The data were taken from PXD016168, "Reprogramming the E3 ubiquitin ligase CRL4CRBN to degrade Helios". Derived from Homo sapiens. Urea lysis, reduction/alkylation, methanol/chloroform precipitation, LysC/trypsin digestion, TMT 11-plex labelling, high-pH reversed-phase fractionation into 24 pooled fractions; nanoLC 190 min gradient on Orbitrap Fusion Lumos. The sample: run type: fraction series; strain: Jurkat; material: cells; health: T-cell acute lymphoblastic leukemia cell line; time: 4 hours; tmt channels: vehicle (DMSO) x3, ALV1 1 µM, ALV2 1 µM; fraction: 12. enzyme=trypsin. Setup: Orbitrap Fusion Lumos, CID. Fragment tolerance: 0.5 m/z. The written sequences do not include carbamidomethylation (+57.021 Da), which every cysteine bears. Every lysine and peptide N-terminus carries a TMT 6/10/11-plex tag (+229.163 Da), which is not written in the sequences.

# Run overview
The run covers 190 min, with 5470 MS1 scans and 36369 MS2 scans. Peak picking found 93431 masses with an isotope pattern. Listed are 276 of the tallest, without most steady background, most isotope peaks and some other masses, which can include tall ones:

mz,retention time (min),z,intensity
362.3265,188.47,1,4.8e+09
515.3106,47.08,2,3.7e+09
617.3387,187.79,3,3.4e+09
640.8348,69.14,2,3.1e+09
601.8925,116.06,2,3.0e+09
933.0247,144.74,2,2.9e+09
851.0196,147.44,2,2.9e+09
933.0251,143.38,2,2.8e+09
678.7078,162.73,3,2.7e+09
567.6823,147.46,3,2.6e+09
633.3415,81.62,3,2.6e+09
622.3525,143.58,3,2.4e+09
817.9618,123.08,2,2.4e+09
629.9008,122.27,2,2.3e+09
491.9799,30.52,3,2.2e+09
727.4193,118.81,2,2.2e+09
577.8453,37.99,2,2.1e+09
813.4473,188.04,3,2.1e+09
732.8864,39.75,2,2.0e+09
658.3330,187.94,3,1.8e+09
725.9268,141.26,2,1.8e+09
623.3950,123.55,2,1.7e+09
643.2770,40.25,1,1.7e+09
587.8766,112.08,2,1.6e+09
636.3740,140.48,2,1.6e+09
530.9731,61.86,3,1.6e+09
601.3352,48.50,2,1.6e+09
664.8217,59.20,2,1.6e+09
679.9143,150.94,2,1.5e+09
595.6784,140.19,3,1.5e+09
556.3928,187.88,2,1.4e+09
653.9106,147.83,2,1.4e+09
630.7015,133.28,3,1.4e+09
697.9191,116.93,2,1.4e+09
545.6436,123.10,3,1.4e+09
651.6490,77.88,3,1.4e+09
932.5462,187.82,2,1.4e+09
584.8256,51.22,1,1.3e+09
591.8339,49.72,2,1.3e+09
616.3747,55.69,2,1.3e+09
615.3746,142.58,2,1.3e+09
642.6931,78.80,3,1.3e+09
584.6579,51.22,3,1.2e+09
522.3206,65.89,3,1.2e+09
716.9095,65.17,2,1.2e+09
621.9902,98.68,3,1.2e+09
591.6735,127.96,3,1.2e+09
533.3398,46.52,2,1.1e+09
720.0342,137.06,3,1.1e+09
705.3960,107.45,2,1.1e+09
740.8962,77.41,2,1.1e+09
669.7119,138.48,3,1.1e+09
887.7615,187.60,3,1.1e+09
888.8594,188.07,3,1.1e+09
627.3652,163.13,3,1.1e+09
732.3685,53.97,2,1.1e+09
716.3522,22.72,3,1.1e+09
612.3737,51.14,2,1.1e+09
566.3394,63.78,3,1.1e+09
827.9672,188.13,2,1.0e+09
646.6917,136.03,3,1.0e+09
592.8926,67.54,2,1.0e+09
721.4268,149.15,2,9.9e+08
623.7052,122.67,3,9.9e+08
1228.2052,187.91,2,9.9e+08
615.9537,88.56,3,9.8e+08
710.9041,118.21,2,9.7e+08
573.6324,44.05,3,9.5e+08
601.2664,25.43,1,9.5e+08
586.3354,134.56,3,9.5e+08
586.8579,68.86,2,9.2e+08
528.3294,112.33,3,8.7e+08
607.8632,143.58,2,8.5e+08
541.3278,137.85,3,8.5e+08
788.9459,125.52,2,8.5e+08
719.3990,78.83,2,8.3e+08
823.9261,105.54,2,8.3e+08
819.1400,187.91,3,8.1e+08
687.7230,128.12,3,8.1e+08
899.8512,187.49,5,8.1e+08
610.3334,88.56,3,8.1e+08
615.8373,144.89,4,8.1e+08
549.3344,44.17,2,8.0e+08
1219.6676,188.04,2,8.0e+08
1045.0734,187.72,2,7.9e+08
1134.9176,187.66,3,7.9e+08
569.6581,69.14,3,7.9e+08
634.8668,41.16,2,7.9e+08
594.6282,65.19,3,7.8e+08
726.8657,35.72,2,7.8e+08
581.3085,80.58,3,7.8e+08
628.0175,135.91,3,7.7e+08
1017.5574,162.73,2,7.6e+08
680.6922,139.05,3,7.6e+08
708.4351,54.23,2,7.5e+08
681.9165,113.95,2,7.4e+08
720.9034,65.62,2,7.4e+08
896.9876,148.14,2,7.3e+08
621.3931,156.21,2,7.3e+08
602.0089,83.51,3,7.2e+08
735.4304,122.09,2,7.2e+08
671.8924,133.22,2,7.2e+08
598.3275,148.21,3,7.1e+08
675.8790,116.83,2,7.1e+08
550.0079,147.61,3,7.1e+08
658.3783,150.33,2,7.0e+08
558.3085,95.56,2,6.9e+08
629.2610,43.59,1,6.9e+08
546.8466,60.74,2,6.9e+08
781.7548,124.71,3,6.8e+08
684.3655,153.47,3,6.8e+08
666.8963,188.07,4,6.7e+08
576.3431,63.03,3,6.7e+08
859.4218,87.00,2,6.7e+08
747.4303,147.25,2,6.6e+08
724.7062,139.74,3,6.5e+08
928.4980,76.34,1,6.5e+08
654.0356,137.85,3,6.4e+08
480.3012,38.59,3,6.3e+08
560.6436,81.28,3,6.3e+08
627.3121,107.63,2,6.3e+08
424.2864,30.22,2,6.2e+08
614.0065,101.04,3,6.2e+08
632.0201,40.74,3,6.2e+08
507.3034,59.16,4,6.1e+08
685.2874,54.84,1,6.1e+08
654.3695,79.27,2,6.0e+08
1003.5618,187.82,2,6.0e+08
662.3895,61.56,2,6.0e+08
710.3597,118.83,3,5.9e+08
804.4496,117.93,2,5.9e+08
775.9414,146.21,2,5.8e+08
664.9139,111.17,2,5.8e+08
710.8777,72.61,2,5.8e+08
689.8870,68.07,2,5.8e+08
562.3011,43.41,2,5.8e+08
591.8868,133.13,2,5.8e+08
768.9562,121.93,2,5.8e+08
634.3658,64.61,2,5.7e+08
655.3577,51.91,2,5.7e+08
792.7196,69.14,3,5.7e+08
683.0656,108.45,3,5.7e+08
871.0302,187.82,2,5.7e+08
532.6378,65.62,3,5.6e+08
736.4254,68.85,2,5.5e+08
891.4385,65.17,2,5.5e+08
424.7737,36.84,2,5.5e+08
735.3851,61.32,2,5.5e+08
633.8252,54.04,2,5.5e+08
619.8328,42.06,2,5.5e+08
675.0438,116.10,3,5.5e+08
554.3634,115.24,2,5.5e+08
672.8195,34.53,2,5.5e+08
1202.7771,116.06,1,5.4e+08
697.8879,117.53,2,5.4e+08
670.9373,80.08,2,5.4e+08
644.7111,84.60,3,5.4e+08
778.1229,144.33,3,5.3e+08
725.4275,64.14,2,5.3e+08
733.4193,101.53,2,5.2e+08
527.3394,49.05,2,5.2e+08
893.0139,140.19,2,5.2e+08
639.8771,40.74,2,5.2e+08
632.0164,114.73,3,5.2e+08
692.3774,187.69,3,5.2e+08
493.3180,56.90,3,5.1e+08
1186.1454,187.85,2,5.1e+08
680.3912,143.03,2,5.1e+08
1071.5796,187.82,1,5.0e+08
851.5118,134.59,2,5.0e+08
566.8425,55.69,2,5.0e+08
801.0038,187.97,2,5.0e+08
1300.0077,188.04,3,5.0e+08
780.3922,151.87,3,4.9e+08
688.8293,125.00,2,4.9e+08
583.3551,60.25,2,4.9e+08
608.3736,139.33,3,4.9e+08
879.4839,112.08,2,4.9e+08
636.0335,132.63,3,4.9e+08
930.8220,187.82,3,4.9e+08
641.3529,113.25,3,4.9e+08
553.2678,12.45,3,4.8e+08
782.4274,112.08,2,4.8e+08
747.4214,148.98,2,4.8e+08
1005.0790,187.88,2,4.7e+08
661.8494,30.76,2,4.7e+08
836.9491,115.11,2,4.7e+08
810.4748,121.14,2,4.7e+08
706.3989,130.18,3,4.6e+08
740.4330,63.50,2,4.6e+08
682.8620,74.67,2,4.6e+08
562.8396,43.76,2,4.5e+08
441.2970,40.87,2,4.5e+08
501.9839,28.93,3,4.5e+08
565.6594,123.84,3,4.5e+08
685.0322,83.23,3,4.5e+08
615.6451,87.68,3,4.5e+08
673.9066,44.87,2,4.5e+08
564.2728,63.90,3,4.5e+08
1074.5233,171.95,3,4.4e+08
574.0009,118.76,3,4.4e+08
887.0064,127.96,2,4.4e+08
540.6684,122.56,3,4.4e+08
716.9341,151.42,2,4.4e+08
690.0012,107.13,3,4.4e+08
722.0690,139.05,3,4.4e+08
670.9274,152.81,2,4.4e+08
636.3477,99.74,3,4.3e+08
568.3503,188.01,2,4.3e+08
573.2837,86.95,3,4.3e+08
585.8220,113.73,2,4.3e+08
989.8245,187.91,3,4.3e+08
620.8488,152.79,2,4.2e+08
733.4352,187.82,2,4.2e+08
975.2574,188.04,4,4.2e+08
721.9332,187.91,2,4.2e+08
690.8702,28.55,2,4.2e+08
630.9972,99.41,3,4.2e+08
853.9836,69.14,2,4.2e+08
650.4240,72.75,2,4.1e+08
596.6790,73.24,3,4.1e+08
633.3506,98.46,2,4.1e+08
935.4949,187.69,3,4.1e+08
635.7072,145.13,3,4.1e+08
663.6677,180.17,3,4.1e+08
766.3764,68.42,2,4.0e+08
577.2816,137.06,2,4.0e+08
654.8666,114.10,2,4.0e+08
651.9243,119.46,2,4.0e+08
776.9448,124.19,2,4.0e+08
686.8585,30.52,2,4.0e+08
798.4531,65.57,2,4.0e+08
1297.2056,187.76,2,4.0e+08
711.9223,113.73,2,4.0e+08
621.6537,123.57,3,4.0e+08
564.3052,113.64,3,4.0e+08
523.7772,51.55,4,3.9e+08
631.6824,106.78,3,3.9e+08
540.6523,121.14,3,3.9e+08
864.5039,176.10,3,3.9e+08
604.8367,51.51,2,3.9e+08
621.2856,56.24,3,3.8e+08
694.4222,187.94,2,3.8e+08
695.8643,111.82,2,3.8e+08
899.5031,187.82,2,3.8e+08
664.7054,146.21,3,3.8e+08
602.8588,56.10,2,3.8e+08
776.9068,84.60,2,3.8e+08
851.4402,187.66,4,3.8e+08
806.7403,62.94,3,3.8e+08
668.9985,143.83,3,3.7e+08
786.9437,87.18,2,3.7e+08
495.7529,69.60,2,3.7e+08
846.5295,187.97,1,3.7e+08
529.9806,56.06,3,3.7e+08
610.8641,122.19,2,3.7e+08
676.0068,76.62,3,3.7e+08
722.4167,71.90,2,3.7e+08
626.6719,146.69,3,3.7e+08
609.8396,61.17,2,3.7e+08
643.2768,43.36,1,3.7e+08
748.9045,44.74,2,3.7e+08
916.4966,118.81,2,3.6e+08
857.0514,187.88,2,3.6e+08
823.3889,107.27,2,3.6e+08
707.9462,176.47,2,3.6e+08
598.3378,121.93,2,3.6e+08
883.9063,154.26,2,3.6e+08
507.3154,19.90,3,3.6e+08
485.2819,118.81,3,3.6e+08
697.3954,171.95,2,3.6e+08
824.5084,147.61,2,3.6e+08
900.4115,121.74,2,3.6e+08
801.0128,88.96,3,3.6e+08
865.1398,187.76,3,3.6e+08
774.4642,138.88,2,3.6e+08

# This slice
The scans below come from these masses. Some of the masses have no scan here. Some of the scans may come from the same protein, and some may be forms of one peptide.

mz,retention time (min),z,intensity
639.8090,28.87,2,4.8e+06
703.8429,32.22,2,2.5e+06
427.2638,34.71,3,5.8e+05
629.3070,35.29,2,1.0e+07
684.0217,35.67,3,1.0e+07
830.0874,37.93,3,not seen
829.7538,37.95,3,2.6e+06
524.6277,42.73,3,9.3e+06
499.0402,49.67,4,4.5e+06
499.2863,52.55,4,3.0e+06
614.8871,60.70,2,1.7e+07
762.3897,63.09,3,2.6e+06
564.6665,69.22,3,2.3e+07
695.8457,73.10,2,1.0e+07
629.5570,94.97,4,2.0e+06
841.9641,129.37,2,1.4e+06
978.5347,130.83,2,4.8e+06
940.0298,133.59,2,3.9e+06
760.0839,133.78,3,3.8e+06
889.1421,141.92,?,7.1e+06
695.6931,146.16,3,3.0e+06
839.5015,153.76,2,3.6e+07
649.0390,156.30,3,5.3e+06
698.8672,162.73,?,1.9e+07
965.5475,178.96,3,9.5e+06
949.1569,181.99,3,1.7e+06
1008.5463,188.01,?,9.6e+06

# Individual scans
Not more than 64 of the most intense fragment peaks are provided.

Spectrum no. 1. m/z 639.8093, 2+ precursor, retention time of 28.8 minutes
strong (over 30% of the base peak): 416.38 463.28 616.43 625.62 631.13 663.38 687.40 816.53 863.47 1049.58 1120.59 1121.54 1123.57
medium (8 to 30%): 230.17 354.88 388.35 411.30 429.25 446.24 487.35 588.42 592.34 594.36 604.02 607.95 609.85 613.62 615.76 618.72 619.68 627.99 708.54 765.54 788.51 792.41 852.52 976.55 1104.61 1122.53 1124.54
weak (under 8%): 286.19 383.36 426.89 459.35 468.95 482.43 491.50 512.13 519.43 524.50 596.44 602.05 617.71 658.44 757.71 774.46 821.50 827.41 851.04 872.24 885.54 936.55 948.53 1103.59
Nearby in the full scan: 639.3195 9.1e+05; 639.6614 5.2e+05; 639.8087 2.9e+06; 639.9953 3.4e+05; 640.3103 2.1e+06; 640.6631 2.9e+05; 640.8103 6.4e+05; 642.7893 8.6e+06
Peak annotations:
m/z 286.19: y2-NH3
m/z 388.35: a1
m/z 416.38: b1
m/z 446.24: y3-NH3
m/z 459.35: a2
m/z 463.28: y3
m/z 487.35: b2
m/z 588.42: a3
m/z 592.34: y4
m/z 616.43: b3
m/z 631.13: parent-H2O^2
m/z 663.38: y5
m/z 687.40: b4
m/z 774.46: y6-H2O
m/z 788.51: a5
m/z 792.41: y6
m/z 816.53: b5
m/z 863.47: y7
m/z 948.53: a6
m/z 976.55: b6
m/z 1104.61: b7
Matches:
1. WAEAECQR (99%)
Source protein: BTB/POZ domain-containing protein 1 (BTBD1, Q9H0C5)

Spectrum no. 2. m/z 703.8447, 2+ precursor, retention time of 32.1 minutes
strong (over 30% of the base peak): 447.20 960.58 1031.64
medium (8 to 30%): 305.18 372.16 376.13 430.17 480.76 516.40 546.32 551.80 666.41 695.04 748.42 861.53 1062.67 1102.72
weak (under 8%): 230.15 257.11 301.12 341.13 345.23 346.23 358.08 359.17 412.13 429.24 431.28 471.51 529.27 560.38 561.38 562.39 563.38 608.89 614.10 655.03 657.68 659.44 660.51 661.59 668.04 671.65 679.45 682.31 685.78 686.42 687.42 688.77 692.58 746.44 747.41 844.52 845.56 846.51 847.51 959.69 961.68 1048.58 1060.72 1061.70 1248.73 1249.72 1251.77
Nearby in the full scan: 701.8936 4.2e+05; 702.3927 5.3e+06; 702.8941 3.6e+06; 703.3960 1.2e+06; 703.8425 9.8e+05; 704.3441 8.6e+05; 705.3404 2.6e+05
Peak annotations:
m/z 305.18: y3
m/z 376.13: y4
m/z 429.24: y5-H2O
m/z 430.17: y5-NH3
m/z 431.28: y5-NH3 13C
m/z 447.20: y5
m/z 529.27: y6-NH3
m/z 546.32: y6
m/z 563.38: b3
m/z 659.44: y7
m/z 660.51: y7 13C
m/z 695.04: parent-H2O^2
m/z 748.42: b5
m/z 861.53: b6
m/z 960.58: b7
m/z 961.68: b7 13C
m/z 1031.64: b8
m/z 1102.72: b9
Matches:
1. EGM(ox)GQLVAANDG (99%)
Source protein: Pygopus homolog 2 (PYGO2, Q9BRQ0)

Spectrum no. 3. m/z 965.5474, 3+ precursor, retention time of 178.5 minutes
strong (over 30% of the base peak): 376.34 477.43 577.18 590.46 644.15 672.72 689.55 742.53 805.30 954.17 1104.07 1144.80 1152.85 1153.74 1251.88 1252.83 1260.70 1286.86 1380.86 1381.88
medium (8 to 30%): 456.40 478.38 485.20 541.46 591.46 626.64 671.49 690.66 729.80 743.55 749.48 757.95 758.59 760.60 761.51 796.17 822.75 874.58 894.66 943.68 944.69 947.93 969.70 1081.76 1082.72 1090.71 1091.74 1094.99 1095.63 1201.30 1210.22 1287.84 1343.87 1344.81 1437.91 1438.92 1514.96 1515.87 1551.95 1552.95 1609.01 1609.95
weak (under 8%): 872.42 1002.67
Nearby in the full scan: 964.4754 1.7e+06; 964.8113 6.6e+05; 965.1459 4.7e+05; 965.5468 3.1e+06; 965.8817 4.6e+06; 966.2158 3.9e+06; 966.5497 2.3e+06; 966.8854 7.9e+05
Peak annotations:
m/z 376.34: y1
m/z 456.40: b2
m/z 477.43: y2
m/z 478.38: y2 13C
m/z 541.46: b9^2
m/z 590.46: y3
m/z 591.46: y3 13C
m/z 626.64: b11^2
m/z 644.15: y10^2
m/z 671.49: b5
m/z 672.72: y11^2
m/z 689.55: y4
m/z 690.66: y4 13C
m/z 729.80: y12^2
m/z 742.53: b6
m/z 757.95: y13^2
m/z 760.60: y5
m/z 761.51: y5 13C
m/z 796.17: b15-H2O^2
m/z 805.30: b15^2
m/z 822.75: y14^2
m/z 872.42: y15^2
m/z 874.58: y6
m/z 943.68: y7-H2O
m/z 944.69: y7-NH3
m/z 1081.76: b9
m/z 1082.72: b9 13C
m/z 1090.71: y8
m/z 1091.74: y8 13C
m/z 1104.07: b21^2
m/z 1152.85: b10
m/z 1251.88: b11
m/z 1252.83: b11 13C
m/z 1286.86: y10
m/z 1287.84: y10 13C
m/z 1343.87: y11
m/z 1380.86: b12
m/z 1381.88: b12 13C
m/z 1437.91: b13
m/z 1514.96: y13
m/z 1515.87: y13 13C
m/z 1551.95: b14
m/z 1609.01: b15
m/z 1609.95: b15 13C
Matches:
1. IITGGAPELAVEGNGPVESNAVLTK (99%)
Source protein: Cleavage stimulation factor subunit 3 (CSTF3, Q12996)

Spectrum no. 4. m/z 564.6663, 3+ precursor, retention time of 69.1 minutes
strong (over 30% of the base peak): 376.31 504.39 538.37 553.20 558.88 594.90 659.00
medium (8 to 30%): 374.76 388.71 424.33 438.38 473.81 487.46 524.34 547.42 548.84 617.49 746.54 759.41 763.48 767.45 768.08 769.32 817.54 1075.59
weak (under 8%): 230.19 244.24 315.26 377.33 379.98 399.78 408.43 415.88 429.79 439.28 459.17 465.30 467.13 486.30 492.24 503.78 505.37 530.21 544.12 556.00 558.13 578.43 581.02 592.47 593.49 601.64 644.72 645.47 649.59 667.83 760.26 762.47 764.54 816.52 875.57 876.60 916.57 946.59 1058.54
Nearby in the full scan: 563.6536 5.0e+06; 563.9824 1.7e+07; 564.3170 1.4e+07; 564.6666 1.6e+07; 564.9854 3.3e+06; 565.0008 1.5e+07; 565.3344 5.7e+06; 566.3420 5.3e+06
Peak annotations:
m/z 315.26: b3^2
m/z 376.31: y1
m/z 377.33: y1 13C
m/z 388.71: b4^2
m/z 438.38: b5^2
m/z 473.81: b6^2
m/z 487.46: a2 or y2-NH3
m/z 504.39: y2
m/z 505.37: y2 13C
m/z 538.37: b7^2
m/z 558.88: parent-H2O^3
m/z 594.90: b8^2
m/z 617.49: y3
m/z 659.00: b9^2
m/z 746.54: y4
m/z 759.41: b4-NH3
m/z 760.26: b4-NH3 13C
m/z 817.54: y5
m/z 875.57: b5
m/z 876.60: b5 13C
m/z 916.57: y6
m/z 946.59: b6
m/z 1058.54: b7-NH3
m/z 1075.59: b7
Matches:
1. RENFVAEIQK (99%)
Source protein: Histidine--tRNA ligase, mitochondrial (HARS2, P49590)

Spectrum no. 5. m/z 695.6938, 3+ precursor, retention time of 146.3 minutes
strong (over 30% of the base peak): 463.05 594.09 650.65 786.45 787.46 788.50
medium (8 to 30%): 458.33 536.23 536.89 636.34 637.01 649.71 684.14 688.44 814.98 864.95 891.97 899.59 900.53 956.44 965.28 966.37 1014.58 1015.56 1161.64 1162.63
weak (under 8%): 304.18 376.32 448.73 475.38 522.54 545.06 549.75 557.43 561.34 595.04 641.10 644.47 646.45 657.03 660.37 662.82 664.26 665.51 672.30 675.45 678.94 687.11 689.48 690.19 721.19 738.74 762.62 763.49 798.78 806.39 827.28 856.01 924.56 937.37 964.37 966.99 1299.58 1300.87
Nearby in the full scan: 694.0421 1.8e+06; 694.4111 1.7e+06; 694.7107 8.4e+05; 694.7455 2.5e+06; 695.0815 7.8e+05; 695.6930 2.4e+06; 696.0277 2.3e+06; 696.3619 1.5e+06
Peak annotations:
m/z 304.18: y2
m/z 458.33: b2
m/z 463.05: b6^2
m/z 536.23: b7^2
m/z 557.43: b3
m/z 561.34: y4
m/z 594.09: b8^2
m/z 650.65: b9^2
m/z 688.44: b4
m/z 786.45: y6
m/z 787.46: b5
m/z 788.50: b5 13C
m/z 899.59: y7
m/z 924.56: b6
m/z 956.44: b14^2
m/z 1014.58: y8
m/z 1161.64: y9
Matches:
1. IDVMVHFDLPQQEER (99%)
Source protein: ATPase family AAA domain-containing protein 3B (ATAD3B, Q5T9A4)

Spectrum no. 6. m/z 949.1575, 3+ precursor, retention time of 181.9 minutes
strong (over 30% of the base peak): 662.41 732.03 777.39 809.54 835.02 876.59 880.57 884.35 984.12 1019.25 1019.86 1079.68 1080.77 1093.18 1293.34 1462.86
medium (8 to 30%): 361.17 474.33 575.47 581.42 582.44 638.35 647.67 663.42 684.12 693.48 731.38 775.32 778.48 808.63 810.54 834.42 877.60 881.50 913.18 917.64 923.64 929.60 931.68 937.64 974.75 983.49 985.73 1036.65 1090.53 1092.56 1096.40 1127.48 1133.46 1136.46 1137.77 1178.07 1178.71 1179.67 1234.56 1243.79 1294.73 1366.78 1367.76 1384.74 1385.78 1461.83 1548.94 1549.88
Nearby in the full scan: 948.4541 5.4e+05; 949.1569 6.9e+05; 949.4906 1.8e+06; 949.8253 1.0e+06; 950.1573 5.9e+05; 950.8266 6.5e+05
Peak annotations:
m/z 361.17: y3
m/z 474.33: y4
m/z 575.47: y5
m/z 581.42: b3
m/z 582.44: b3 13C
m/z 638.35: y12-H2O^2
m/z 647.67: y12^2
m/z 662.41: y6
m/z 663.42: y6 13C
m/z 731.38: y14^2
m/z 775.32: y15^2
m/z 777.39: b12^2 or b5
m/z 809.54: y7
m/z 810.54: y7 13C
m/z 834.42: b13^2
m/z 876.59: b6
m/z 877.60: b6 13C
m/z 880.57: y8
m/z 881.50: y8 13C
m/z 884.35: b14^2
m/z 974.75: b16-H2O^2
m/z 983.49: b16^2
m/z 985.73: y18^2
m/z 1019.25: b17^2
m/z 1036.65: b7
m/z 1079.68: y10
m/z 1080.77: y10 13C
m/z 1092.56: b18^2
m/z 1133.46: y21^2
m/z 1136.46: b19^2
m/z 1137.77: b8
m/z 1178.71: y11
m/z 1179.67: y11 13C
m/z 1366.78: b10-H2O
m/z 1367.76: b10-H2O 13C
m/z 1384.74: b10
m/z 1461.83: y14
m/z 1548.94: y15
m/z 1549.88: y15 13C
Matches:
1. HTLPVVCTCSPADVQAAFSTIVSR (99%)
Source protein: Phosphofurin acidic cluster sorting protein 2 (PACS2, Q86VP3)

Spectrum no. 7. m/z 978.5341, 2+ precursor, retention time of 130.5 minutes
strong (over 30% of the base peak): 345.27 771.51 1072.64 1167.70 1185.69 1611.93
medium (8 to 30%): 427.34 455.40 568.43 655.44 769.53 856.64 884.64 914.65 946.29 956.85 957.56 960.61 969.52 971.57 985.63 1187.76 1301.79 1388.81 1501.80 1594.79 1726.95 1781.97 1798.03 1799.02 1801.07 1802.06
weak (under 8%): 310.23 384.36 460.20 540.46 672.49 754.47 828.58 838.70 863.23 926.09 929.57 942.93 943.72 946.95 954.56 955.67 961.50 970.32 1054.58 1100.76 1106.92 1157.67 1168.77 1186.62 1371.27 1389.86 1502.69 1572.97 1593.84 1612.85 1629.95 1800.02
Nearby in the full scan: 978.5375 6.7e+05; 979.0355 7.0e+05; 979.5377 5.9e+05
Peak annotations:
m/z 345.27: y3
m/z 384.36: b2
m/z 427.34: a3
m/z 455.40: b3
m/z 460.20: y4
m/z 540.46: a4
m/z 568.43: b4
m/z 655.44: b5
m/z 754.47: y7-NH3
m/z 769.53: b6
m/z 771.51: y7
m/z 828.58: a7
m/z 856.64: b7
m/z 884.64: y8
m/z 954.56: y9-NH3
m/z 957.56: a8
m/z 969.52: parent-H2O^2
m/z 971.57: y9
m/z 985.63: b8
m/z 1054.58: b9-H2O
m/z 1072.64: b9
m/z 1100.76: y10
m/z 1157.67: a10
m/z 1167.70: b10-H2O
m/z 1185.69: b10
m/z 1186.62: b10 13C
m/z 1187.76: y11
m/z 1301.79: y12
m/z 1388.81: y13
m/z 1389.86: y13 13C
m/z 1501.80: y14
m/z 1502.69: y14 13C
m/z 1572.97: y15
m/z 1593.84: b14-H2O
m/z 1611.93: b14
m/z 1629.95: y16
m/z 1781.97: b16
Matches:
1. PGALSNSESIPTIDGLR (99%)
Source protein: STAM-binding protein (STAMBP, O95630)

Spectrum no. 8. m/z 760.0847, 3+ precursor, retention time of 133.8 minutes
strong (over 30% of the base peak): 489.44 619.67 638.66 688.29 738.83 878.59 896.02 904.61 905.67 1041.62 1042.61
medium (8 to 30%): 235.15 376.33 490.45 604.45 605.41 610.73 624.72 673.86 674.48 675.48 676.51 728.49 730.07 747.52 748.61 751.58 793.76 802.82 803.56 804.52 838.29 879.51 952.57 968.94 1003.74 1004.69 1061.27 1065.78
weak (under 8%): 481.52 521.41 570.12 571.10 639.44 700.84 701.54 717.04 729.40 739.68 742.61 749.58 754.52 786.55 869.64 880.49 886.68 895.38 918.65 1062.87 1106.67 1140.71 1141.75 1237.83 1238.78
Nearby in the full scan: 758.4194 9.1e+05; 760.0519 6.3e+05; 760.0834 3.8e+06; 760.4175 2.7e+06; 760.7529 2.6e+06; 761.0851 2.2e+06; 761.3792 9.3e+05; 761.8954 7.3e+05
Peak annotations:
m/z 376.33: y1
m/z 489.44: y2
m/z 490.45: y2 13C
m/z 570.12: b8^2
m/z 604.45: y3
m/z 605.41: y3 13C
m/z 619.67: y9^2
m/z 638.66: b9^2
m/z 675.48: y4
m/z 688.29: b10^2
m/z 700.84: y10^2
m/z 738.83: b11^2
m/z 747.52: b5
m/z 786.55: y5-NH3
m/z 802.82: b12^2
m/z 803.56: y5
m/z 804.52: y5 13C
m/z 838.29: b13^2
m/z 878.59: b6
m/z 879.51: b6 13C
m/z 895.38: b14^2
m/z 904.61: y6
m/z 905.67: y6 13C
m/z 968.94: y15^2
m/z 1003.74: y7
m/z 1004.69: y7 13C
m/z 1041.62: b7
m/z 1140.71: y8
m/z 1141.75: y8 13C
m/z 1237.83: y9
Matches:
1. LTTMAMYPHVTQADLK (99%)
Source protein: Mitochondrial Rho GTPase 1 (RHOT1, Q8IXI2)

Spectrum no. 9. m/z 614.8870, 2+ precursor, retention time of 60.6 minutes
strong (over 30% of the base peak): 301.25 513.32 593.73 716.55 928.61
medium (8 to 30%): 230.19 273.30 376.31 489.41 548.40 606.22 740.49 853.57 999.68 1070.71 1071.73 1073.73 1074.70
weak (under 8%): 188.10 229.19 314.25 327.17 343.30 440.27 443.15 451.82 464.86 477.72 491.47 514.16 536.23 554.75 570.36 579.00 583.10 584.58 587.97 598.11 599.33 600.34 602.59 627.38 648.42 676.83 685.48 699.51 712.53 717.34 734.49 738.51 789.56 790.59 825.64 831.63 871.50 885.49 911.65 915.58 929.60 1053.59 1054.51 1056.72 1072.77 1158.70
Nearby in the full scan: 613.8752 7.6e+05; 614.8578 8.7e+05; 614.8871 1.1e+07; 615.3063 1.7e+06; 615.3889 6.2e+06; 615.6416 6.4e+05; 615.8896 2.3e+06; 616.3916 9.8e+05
Peak annotations:
m/z 273.30: a1
m/z 301.25: b1
m/z 376.31: y1
m/z 464.86: y6^2
m/z 489.41: y2
m/z 513.32: b3
m/z 514.16: b3 13C
m/z 584.58: y3-H2O
m/z 602.59: y3
m/z 606.22: parent-H2O^2
m/z 627.38: b4
m/z 699.51: y4-NH3
m/z 712.53: a5
m/z 716.55: y4
m/z 740.49: b5
m/z 825.64: a6
m/z 831.63: y5
m/z 853.57: b6
m/z 928.61: y6
m/z 929.60: y6 13C
Matches:
1. APDNIIK (99%)
Source protein: GON-4-like protein (GON4L, Q3T8J9) (or a close relative)

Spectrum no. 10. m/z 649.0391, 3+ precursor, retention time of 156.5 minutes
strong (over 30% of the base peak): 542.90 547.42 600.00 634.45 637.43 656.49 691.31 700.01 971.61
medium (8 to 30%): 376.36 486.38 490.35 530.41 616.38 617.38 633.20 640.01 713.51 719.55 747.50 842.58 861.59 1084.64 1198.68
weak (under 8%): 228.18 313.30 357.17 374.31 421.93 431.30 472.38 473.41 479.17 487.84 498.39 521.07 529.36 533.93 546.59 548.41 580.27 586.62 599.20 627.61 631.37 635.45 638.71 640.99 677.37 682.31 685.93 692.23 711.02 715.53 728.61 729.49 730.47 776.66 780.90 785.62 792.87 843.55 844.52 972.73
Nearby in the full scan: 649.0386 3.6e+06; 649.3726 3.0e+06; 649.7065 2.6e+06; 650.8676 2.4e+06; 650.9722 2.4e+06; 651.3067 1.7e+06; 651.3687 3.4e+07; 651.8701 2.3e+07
Peak annotations:
m/z 374.31: y5^2
m/z 376.36: y1
m/z 431.30: y6^2
m/z 473.41: y2-NH3
m/z 486.38: b6^2
m/z 487.84: y7^2
m/z 490.35: y2
m/z 529.36: y3-H2O
m/z 530.41: y3-NH3
m/z 533.93: b7-H2O^2
m/z 542.90: b7^2
m/z 547.42: y3
m/z 548.41: y3 13C
m/z 600.00: b8^2
m/z 616.38: y4-H2O or y9^2
m/z 634.45: y4
m/z 635.45: y4 13C
m/z 656.49: b9^2
m/z 700.01: b10^2
m/z 713.51: b4
m/z 719.55: b11-H2O^2
m/z 729.49: y5-H2O
m/z 747.50: y5
m/z 785.62: b12^2
m/z 842.58: b5
m/z 861.59: y6
m/z 971.61: b6
m/z 972.73: b6 13C
m/z 1084.64: b7
m/z 1198.68: b8
Matches:
1. LEQLEELNLSGNK (99%)
Source protein: PH domain leucine-rich repeat-containing protein phosphatase 2 (PHLPP2, Q6ZVD8)

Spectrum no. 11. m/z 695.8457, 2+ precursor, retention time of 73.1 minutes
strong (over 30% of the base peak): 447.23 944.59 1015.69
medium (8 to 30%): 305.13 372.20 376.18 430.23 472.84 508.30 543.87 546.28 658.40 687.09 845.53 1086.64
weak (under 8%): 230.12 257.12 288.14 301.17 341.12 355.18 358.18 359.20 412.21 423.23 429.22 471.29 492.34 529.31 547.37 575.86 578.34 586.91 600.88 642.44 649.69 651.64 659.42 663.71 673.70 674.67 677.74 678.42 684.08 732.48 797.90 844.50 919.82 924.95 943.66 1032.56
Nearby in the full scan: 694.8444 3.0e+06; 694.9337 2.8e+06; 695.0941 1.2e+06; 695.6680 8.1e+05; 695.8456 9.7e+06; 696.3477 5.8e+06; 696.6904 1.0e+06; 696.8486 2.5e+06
Relative to scan 2, the neutral mass is about 16.00 Da lighter. The peaks in common include that scan's y3, y4, y5 and y6. Moved by the same mass: scan 2's b3 to 547.37, b5 to 732.48, b6 to 845.53, b7 to 944.59, b8 to 1015.69.
Peak annotations:
m/z 305.13: y3
m/z 376.18: y4
m/z 429.22: y5-H2O
m/z 430.23: y5-NH3
m/z 447.23: y5
m/z 546.28: y6
m/z 547.37: b3
m/z 687.09: parent-H2O^2
m/z 732.48: b5
m/z 844.50: y9
m/z 845.53: b6
m/z 944.59: b7
m/z 1015.69: b8
m/z 1086.64: b9
Matches:
1. EGMGQLVAANDG (99%)
Source protein: Pygopus homolog 2 (PYGO2, Q9BRQ0)

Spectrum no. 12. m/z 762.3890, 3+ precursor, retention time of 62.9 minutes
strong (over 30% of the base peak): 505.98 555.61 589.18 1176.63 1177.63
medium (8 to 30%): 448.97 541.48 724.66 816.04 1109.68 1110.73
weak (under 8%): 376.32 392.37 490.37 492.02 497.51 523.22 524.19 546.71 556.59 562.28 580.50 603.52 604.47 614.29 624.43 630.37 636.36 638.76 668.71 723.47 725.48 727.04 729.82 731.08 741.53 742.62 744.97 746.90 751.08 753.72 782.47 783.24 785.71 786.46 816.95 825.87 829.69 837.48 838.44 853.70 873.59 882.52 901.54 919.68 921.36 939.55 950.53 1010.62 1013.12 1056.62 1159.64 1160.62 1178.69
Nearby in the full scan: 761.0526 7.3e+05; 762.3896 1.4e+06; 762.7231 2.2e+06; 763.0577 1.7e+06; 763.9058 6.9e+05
Peak annotations:
m/z 448.97: b6^2
m/z 505.98: b7^2
m/z 523.22: y4
m/z 555.61: b8^2
m/z 589.18: y10^2
m/z 636.36: y5
m/z 723.47: y6
m/z 724.66: b11^2
m/z 837.48: y7
m/z 838.44: y7 13C
m/z 950.53: y8
m/z 1010.62: b7
m/z 1109.68: b8
m/z 1176.63: y10
Matches:
1. HQSSNLNVPELNSINM(ox)SR (99%)
Source protein: Ran-binding protein 9 (RANBP9, Q96S59)

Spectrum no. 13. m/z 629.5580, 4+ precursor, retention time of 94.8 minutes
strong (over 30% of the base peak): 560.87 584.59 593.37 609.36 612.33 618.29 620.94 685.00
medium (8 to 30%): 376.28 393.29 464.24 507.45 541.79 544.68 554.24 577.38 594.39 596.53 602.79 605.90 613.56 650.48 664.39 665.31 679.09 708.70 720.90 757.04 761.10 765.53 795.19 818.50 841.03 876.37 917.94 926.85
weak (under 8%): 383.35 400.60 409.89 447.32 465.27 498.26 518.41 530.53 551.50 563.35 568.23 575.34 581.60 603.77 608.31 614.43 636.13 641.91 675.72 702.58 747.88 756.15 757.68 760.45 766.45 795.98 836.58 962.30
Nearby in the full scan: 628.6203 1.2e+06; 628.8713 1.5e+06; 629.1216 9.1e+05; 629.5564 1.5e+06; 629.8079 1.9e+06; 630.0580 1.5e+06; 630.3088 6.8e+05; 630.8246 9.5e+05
Peak annotations:
m/z 376.28: y3-NH3
m/z 383.35: y7^2
m/z 393.29: y3
m/z 447.32: y4-NH3
m/z 464.24: y4
m/z 465.27: y4 13C
m/z 560.87: b12^3
m/z 563.35: b3
m/z 575.34: y5-H2O
m/z 584.59: b13^3
m/z 593.37: y5
m/z 594.39: y5 13C
m/z 618.29: b14^3
m/z 650.48: b4 or b9^2
m/z 664.39: y6
m/z 665.31: y6 13C
m/z 679.09: b10^2
m/z 685.00: b16^3
m/z 760.45: b11^2
m/z 765.53: y7
m/z 766.45: y7 13C
m/z 818.50: y8-H2O
m/z 836.58: y8
Matches:
1. M(ox)VSSYLVHHGYCATAEAFAR (99%)
Source protein: Ran-binding protein 9 (RANBP9, Q96S59)

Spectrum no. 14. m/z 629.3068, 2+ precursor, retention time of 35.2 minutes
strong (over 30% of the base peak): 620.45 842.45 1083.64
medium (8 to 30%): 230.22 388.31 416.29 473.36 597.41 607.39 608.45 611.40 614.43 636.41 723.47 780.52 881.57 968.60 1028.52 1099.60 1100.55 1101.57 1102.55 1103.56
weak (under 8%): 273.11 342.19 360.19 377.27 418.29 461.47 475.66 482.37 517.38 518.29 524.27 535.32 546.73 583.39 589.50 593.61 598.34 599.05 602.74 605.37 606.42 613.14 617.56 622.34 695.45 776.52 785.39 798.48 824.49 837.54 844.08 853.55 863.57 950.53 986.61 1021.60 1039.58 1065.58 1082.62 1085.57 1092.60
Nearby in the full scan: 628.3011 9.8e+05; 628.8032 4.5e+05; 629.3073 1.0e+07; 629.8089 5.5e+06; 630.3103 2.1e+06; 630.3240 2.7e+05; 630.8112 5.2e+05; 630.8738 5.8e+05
Peak annotations:
m/z 273.11: y2-NH3
m/z 360.19: y3-NH3
m/z 377.27: y3
m/z 388.31: a1
m/z 416.29: b1
m/z 473.36: b2
m/z 535.32: y5
m/z 605.37: y6-NH3
m/z 606.42: y6-NH3 13C
m/z 620.45: parent-H2O^2
m/z 622.34: y6
m/z 636.41: b3
m/z 723.47: b4
m/z 780.52: b5
m/z 785.39: y7
m/z 824.49: y8-H2O
m/z 842.45: y8
m/z 853.55: a6
m/z 863.57: b6-H2O
m/z 881.57: b6
m/z 950.53: b7-H2O
m/z 968.60: b7
m/z 1065.58: b8-H2O
m/z 1083.64: b8
Matches:
1. WGYSGTSDR (99%)
Source protein: BTB/POZ domain-containing protein 1 (BTBD1, Q9H0C5) (or a close relative)

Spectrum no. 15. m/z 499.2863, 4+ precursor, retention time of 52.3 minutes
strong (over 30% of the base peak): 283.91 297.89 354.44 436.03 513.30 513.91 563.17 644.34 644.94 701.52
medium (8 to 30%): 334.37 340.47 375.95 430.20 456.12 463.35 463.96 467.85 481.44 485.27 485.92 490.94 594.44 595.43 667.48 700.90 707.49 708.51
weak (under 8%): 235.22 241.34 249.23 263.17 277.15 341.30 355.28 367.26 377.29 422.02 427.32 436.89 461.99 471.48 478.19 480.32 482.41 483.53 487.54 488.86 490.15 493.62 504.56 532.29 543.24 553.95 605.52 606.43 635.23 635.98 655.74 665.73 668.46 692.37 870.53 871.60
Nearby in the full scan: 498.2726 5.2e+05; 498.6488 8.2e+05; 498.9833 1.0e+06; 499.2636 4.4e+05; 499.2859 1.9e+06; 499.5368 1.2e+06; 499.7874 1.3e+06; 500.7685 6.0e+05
Peak annotations:
m/z 297.89: b3^2
m/z 334.37: y4^2
m/z 354.44: b4^2
m/z 367.26: b1
m/z 375.95: y9^3
m/z 430.20: y10^3
m/z 436.03: b5^2
m/z 456.12: y7^2
m/z 463.35: b2-H2O
m/z 467.85: y11^3
m/z 481.44: b2
m/z 482.41: b2 13C
m/z 485.27: b6^2
m/z 513.30: y2 or y8^2
m/z 563.17: y9^2
m/z 594.44: b3
m/z 644.34: y10^2
m/z 667.48: y4
m/z 668.46: y4 13C
m/z 700.90: y11^2
m/z 707.49: b4
m/z 870.53: b5
Matches:
1. HNIIYVN(deam)GSVPGHK (85%)
Source protein: Large ribosomal subunit protein uL3m (MRPL3, P09001)

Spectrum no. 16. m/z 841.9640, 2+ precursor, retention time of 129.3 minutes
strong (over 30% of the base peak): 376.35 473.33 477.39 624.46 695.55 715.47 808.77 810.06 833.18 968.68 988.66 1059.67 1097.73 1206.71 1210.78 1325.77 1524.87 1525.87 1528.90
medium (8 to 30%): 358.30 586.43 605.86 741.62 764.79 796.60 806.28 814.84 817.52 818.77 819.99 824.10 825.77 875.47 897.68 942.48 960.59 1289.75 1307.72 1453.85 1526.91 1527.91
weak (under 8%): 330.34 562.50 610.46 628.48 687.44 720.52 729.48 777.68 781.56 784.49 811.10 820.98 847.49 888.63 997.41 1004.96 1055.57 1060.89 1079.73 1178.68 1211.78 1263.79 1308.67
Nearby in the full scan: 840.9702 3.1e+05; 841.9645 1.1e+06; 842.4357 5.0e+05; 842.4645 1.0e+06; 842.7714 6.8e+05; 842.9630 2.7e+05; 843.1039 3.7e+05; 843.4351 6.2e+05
Peak annotations:
m/z 330.34: a1
m/z 358.30: b1
m/z 376.35: y1
m/z 473.33: b2
m/z 477.39: y2
m/z 586.43: b3
m/z 605.86: y8^2
m/z 624.46: y3
m/z 687.44: a4
m/z 695.55: y4
m/z 715.47: b4
m/z 808.77: y5
m/z 833.18: parent-H2O^2
m/z 847.49: a5
m/z 875.47: b5
m/z 960.59: a6
m/z 968.68: y6
m/z 988.66: b6
m/z 1059.67: b7
m/z 1079.73: y7-H2O
m/z 1097.73: y7
m/z 1178.68: a8
m/z 1206.71: b8
m/z 1210.78: y8
m/z 1211.78: y8 13C
m/z 1289.75: b9-H2O
m/z 1307.72: b9
m/z 1325.77: y9
Matches:
1. QDLECLAFTK (99%)
Source protein: HAUS augmin-like complex subunit 6 (HAUS6, Q7Z4H7)

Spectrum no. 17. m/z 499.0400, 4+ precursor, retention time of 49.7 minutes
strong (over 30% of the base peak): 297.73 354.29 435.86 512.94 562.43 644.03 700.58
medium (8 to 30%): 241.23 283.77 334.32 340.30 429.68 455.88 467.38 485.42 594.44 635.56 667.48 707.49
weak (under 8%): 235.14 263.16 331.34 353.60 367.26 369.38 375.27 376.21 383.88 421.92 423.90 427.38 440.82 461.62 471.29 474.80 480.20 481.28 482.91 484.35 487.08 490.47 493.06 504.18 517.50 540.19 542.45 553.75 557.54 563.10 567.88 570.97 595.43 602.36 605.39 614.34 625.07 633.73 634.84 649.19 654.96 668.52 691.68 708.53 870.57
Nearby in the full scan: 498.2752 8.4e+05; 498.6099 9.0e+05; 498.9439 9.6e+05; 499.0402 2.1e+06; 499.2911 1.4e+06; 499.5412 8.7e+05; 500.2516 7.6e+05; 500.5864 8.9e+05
Against scan 15, this peptide measures about 0.99 Da lighter. Recurring here: scan 15's b5^2, b6^2, y4, y4^2, y7^2, y10^2, y11^2 and y11^3.
Peak annotations:
m/z 241.23: b2^2
m/z 297.73: b3^2
m/z 334.32: y4^2
m/z 354.29: b4^2
m/z 367.26: b1
m/z 429.68: y10^3
m/z 435.86: b5^2
m/z 455.88: y7^2
m/z 467.38: y11^3
m/z 481.28: b2
m/z 485.42: b6^2
m/z 512.94: y8^2
m/z 542.45: b7^2
m/z 562.43: y9^2
m/z 570.97: b8^2
m/z 594.44: b3
m/z 595.43: b3 13C
m/z 614.34: b9^2
m/z 644.03: y10^2
m/z 667.48: y4
m/z 668.52: y4 13C
m/z 700.58: y11^2
m/z 707.49: b4
m/z 708.53: b4 13C
m/z 870.57: b5
Matches:
1. HNIIYVNGSVPGHK (99%)
Source protein: Large ribosomal subunit protein uL3m (MRPL3, P09001)

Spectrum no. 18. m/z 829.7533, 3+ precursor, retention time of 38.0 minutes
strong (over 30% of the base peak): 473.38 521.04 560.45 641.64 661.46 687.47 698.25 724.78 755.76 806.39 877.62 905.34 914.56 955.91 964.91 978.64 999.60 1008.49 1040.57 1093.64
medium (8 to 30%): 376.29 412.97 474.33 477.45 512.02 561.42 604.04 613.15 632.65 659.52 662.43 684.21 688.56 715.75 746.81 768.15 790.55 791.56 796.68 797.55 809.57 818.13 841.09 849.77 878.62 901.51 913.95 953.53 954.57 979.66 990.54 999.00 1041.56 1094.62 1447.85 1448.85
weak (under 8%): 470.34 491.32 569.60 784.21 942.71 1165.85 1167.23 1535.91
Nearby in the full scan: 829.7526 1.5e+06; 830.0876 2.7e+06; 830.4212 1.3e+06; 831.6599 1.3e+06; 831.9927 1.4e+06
Peak annotations:
m/z 376.29: y1
m/z 412.97: b5^2
m/z 473.38: y2
m/z 474.33: y2 13C
m/z 477.45: b6^2
m/z 491.32: b2
m/z 521.04: b7^2
m/z 560.45: y3
m/z 561.42: y3 13C
m/z 569.60: b8^2
m/z 604.04: y9^2 or b9-H2O^2
m/z 613.15: b9^2
m/z 632.65: y10^2 or b10-H2O^2
m/z 641.64: b10^2
m/z 661.46: y4
m/z 662.43: y4 13C
m/z 687.47: b4
m/z 688.56: b4 13C
m/z 698.25: b11^2
m/z 724.78: y12^2
m/z 755.76: b12^2
m/z 768.15: y13^2
m/z 790.55: y5
m/z 791.56: y5 13C
m/z 849.77: b14^2
m/z 877.62: y6
m/z 878.62: y6 13C
m/z 913.95: b15^2
m/z 953.53: b6
m/z 954.57: b6 13C
m/z 964.91: b16^2
m/z 978.64: y7
m/z 979.66: y7 13C
m/z 999.00: y17^2 or b17-H2O^2
m/z 1040.57: b7
m/z 1041.56: b7 13C
m/z 1093.64: y8
m/z 1094.62: y8 13C
m/z 1447.85: y12
Matches:
1. TCPVHESPSGIDTSETSPK (99%)
Source protein: GON-4-like protein (GON4L, Q3T8J9)

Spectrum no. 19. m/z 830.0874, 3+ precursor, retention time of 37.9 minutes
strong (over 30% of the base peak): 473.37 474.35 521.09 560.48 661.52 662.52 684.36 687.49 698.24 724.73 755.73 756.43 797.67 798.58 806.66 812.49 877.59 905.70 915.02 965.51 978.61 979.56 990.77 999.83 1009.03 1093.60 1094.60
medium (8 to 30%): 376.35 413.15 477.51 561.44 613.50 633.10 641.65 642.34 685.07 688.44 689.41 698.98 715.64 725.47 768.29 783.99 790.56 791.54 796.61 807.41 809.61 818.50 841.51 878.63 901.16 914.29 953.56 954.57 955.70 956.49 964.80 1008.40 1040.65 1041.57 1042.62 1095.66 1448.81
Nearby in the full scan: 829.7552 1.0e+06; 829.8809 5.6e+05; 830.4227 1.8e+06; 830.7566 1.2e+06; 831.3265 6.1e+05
Peak annotations:
m/z 376.35: y1
m/z 413.15: b5^2
m/z 473.37: y2
m/z 474.35: y2 13C
m/z 477.51: b6^2
m/z 521.09: b7^2
m/z 560.48: y3
m/z 561.44: y3 13C
m/z 641.65: b10^2
m/z 661.52: y4
m/z 687.49: b4
m/z 698.24: b11^2
m/z 715.64: y12-H2O^2
m/z 724.73: y12^2
m/z 755.73: b12^2
m/z 768.29: y13^2
m/z 790.56: y5
m/z 877.59: y6
m/z 901.16: y15^2
m/z 914.29: b15^2
m/z 953.56: b6
m/z 964.80: b16^2
m/z 978.61: y7
m/z 1008.40: b17^2
m/z 1040.65: b7
m/z 1093.60: y8
Matches:
1. TCPVHESPSGIDTSETSPK selected as M+1 (99%)
Source protein: GON-4-like protein (GON4L, Q3T8J9)

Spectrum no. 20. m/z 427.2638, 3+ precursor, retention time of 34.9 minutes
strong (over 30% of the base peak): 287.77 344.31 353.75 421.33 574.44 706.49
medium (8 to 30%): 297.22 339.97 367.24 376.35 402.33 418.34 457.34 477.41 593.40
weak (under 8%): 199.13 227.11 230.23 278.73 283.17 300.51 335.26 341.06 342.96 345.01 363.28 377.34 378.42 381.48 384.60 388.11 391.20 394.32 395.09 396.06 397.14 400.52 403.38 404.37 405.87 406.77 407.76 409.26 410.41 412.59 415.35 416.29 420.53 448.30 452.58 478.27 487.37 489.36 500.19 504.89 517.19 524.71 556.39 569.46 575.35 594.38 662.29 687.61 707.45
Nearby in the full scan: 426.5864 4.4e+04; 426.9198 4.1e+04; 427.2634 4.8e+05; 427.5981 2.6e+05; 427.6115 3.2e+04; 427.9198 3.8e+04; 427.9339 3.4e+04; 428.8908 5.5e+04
Peak annotations:
m/z 287.77: y3^2
m/z 297.22: b3^2
m/z 344.31: y4^2
m/z 353.75: b4^2
m/z 367.24: b1
m/z 376.35: y1
m/z 377.34: y1 13C
m/z 402.33: b5^2
m/z 421.33: parent-H2O^3
m/z 457.34: y6^2
m/z 477.41: y2
m/z 478.27: y2 13C
m/z 556.39: y3-H2O
m/z 574.44: y3
m/z 593.40: b3
m/z 594.38: b3 13C
m/z 687.61: y4
m/z 706.49: b4
m/z 707.45: b4 13C
Matches:
1. HPELPTK (98%)
Source protein: NEDD4-binding protein 2 (N4BP2, Q86UW6)

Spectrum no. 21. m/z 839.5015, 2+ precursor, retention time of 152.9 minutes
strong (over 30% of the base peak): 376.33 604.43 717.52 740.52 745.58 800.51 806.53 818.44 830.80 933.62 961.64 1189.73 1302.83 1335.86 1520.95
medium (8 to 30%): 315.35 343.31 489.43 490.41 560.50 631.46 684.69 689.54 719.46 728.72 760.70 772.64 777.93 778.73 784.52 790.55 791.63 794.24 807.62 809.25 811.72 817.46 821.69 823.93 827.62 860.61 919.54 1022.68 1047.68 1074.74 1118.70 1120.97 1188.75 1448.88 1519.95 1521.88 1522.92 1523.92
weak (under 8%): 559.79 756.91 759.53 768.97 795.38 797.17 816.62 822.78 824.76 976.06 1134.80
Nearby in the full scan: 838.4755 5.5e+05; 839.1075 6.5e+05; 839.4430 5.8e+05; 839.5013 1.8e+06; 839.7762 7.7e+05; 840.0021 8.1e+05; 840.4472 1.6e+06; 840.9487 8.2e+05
Peak annotations:
m/z 315.35: a1
m/z 343.31: b1
m/z 376.33: y1
m/z 489.43: y2
m/z 490.41: b2
m/z 560.50: y3
m/z 604.43: b3
m/z 631.46: y4
m/z 689.54: a4
m/z 717.52: b4
m/z 745.58: y5
m/z 790.55: a5
m/z 800.51: b5-H2O
m/z 818.44: b5
m/z 830.80: parent-H2O^2
m/z 860.61: y6
m/z 933.62: b6
m/z 961.64: y7
m/z 1047.68: b7
m/z 1074.74: y8
m/z 1118.70: b8
m/z 1188.75: y9
m/z 1189.73: b9
m/z 1302.83: b10
m/z 1335.86: y10
Matches:
1. IFNITDNAAIK (99%)
Source protein: Large ribosomal subunit protein uL3m (MRPL3, P09001)

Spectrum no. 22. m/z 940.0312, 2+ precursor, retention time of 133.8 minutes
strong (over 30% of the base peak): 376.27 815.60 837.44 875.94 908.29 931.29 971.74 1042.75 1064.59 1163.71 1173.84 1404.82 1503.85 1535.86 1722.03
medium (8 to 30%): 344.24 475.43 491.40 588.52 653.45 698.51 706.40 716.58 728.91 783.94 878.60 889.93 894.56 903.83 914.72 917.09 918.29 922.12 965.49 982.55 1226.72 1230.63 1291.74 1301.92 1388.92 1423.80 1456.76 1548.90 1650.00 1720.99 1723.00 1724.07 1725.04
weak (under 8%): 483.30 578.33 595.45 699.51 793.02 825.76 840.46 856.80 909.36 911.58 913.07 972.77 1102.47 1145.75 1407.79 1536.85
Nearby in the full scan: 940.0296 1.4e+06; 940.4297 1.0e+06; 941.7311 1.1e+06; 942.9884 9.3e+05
Peak annotations:
m/z 376.27: y1
m/z 475.43: y2
m/z 491.40: b2
m/z 578.33: b3
m/z 588.52: y3
m/z 698.51: y4-H2O
m/z 706.40: b4
m/z 716.58: y4
m/z 815.60: y5
m/z 837.44: b5
m/z 914.72: y6
m/z 931.29: parent-H2O^2
m/z 965.49: b7
m/z 971.74: y7
m/z 972.77: y7 13C
m/z 1042.75: y8
m/z 1064.59: b8
m/z 1145.75: b9-H2O
m/z 1163.71: b9
m/z 1173.84: y9
m/z 1291.74: b10
m/z 1301.92: y10
m/z 1388.92: y11
m/z 1404.82: b11
m/z 1503.85: b12
m/z 1548.90: y12
Matches:
1. TCSQMAGVVQLVK (99%)
Source protein: Mitochondrial potassium channel (CCDC51, Q96ER9)

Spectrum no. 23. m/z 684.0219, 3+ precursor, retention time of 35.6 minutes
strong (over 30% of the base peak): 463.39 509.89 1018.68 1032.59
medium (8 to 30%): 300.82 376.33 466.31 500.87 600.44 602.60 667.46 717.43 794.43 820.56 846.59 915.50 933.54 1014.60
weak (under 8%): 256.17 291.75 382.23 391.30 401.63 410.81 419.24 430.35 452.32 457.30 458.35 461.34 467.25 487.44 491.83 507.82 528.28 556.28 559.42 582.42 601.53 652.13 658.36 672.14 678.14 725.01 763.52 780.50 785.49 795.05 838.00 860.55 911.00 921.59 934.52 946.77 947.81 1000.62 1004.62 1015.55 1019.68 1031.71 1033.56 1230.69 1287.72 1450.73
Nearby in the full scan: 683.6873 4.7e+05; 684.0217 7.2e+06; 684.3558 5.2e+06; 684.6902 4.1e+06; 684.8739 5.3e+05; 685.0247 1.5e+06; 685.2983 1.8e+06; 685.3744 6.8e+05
Peak annotations:
m/z 300.82: y3^2
m/z 376.33: y1
m/z 410.81: y5^2
m/z 430.35: b2
m/z 458.35: b7-H2O^2
m/z 461.34: y6^2
m/z 463.39: y2
m/z 487.44: b3
m/z 500.87: y7-H2O^2
m/z 507.82: b8-H2O^2
m/z 509.89: y7^2
m/z 559.42: y8^2
m/z 582.42: y3-H2O
m/z 600.44: y3
m/z 601.53: y3 13C
m/z 602.60: b4 or y9^2
m/z 667.46: y10^2
m/z 717.43: b5
m/z 725.01: y11^2
m/z 763.52: y4
m/z 785.49: b13-H2O^2
m/z 794.43: b13^2
m/z 820.56: y5
m/z 838.00: b14^2
m/z 846.59: b6
m/z 860.55: y14^2
m/z 915.50: b7-H2O
m/z 921.59: y6
m/z 933.54: b7
m/z 934.52: b7 13C
m/z 1000.62: y7-H2O
m/z 1014.60: b8-H2O
m/z 1015.55: b8-H2O 13C
m/z 1018.68: y7
m/z 1019.68: y7 13C
m/z 1032.59: b8
m/z 1033.56: b8 13C
m/z 1230.69: b10
m/z 1287.72: b11
m/z 1450.73: b12
Matches:
1. TVGDDESVPTGYHSK (99%)
Source protein: X-linked retinitis pigmentosa GTPase regulator (RPGR, Q92834)

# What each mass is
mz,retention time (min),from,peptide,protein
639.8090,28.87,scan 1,WAEAECQR,BTBD1
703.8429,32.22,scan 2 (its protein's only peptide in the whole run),EGM(ox)GQLVAANDG,PYGO2 (rests on one peptide)
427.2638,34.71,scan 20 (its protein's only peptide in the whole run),HPELPTK,N4BP2 (rests on one peptide)
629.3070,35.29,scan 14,WGYSGTSDR,BTBD1 (or a close relative)
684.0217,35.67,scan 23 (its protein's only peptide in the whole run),TVGDDESVPTGYHSK,RPGR (rests on one peptide)
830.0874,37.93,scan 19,TCPVHESPSGIDTSETSPK selected as M+1,GON4L
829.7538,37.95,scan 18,TCPVHESPSGIDTSETSPK,GON4L
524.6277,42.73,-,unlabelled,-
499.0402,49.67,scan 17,HNIIYVNGSVPGHK,MRPL3
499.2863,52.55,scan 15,HNIIYVN(deam)GSVPGHK,MRPL3
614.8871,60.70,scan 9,APDNIIK,GON4L (or a close relative)
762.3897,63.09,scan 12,HQSSNLNVPELNSINM(ox)SR,RANBP9
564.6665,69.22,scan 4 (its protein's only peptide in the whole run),RENFVAEIQK,HARS2 (rests on one peptide)
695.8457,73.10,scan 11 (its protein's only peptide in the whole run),EGMGQLVAANDG,PYGO2 (rests on one peptide)
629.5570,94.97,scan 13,M(ox)VSSYLVHHGYCATAEAFAR,RANBP9
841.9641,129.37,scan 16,QDLECLAFTK,HAUS6
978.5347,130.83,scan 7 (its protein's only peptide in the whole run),PGALSNSESIPTIDGLR,STAMBP (rests on one peptide)
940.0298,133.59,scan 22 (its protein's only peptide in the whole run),TCSQMAGVVQLVK,CCDC51 (rests on one peptide)
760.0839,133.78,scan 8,LTTMAMYPHVTQADLK,RHOT1
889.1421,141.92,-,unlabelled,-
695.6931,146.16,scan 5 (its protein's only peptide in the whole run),IDVMVHFDLPQQEER,ATAD3B (rests on one peptide)
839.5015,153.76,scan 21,IFNITDNAAIK,MRPL3
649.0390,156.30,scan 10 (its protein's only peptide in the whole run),LEQLEELNLSGNK,PHLPP2 (rests on one peptide)
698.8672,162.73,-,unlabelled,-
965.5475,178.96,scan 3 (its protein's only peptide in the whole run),IITGGAPELAVEGNGPVESNAVLTK,CSTF3 (rests on one peptide)
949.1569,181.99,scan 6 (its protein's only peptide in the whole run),HTLPVVCTCSPADVQAAFSTIVSR,PACS2 (rests on one peptide)
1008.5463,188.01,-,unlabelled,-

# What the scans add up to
- Scans 1 and 14: 2 peptides of BTB/POZ domain-containing protein 1 (BTBD1, Q9H0C5). These scans cover residues 247-254 and 342-350 of its 482 residues. 1 of the peptides could also come from a close relative.
- Scans 9, 18 and 19: 2 peptides of GON-4-like protein (GON4L, Q3T8J9). These scans cover residues 876-882 and 2091-2109 of its 2241 residues. 1 of the peptides could also come from a close relative.
- Scans 12 and 13: 2 peptides of Ran-binding protein 9 (RANBP9, Q96S59). These scans cover residues 372-391 and 532-549 of its 729 residues.
- Scans 15, 17 and 21: 2 peptides of Large ribosomal subunit protein uL3m (MRPL3, P09001). These scans cover residues 178-188 and 280-293 of its 348 residues.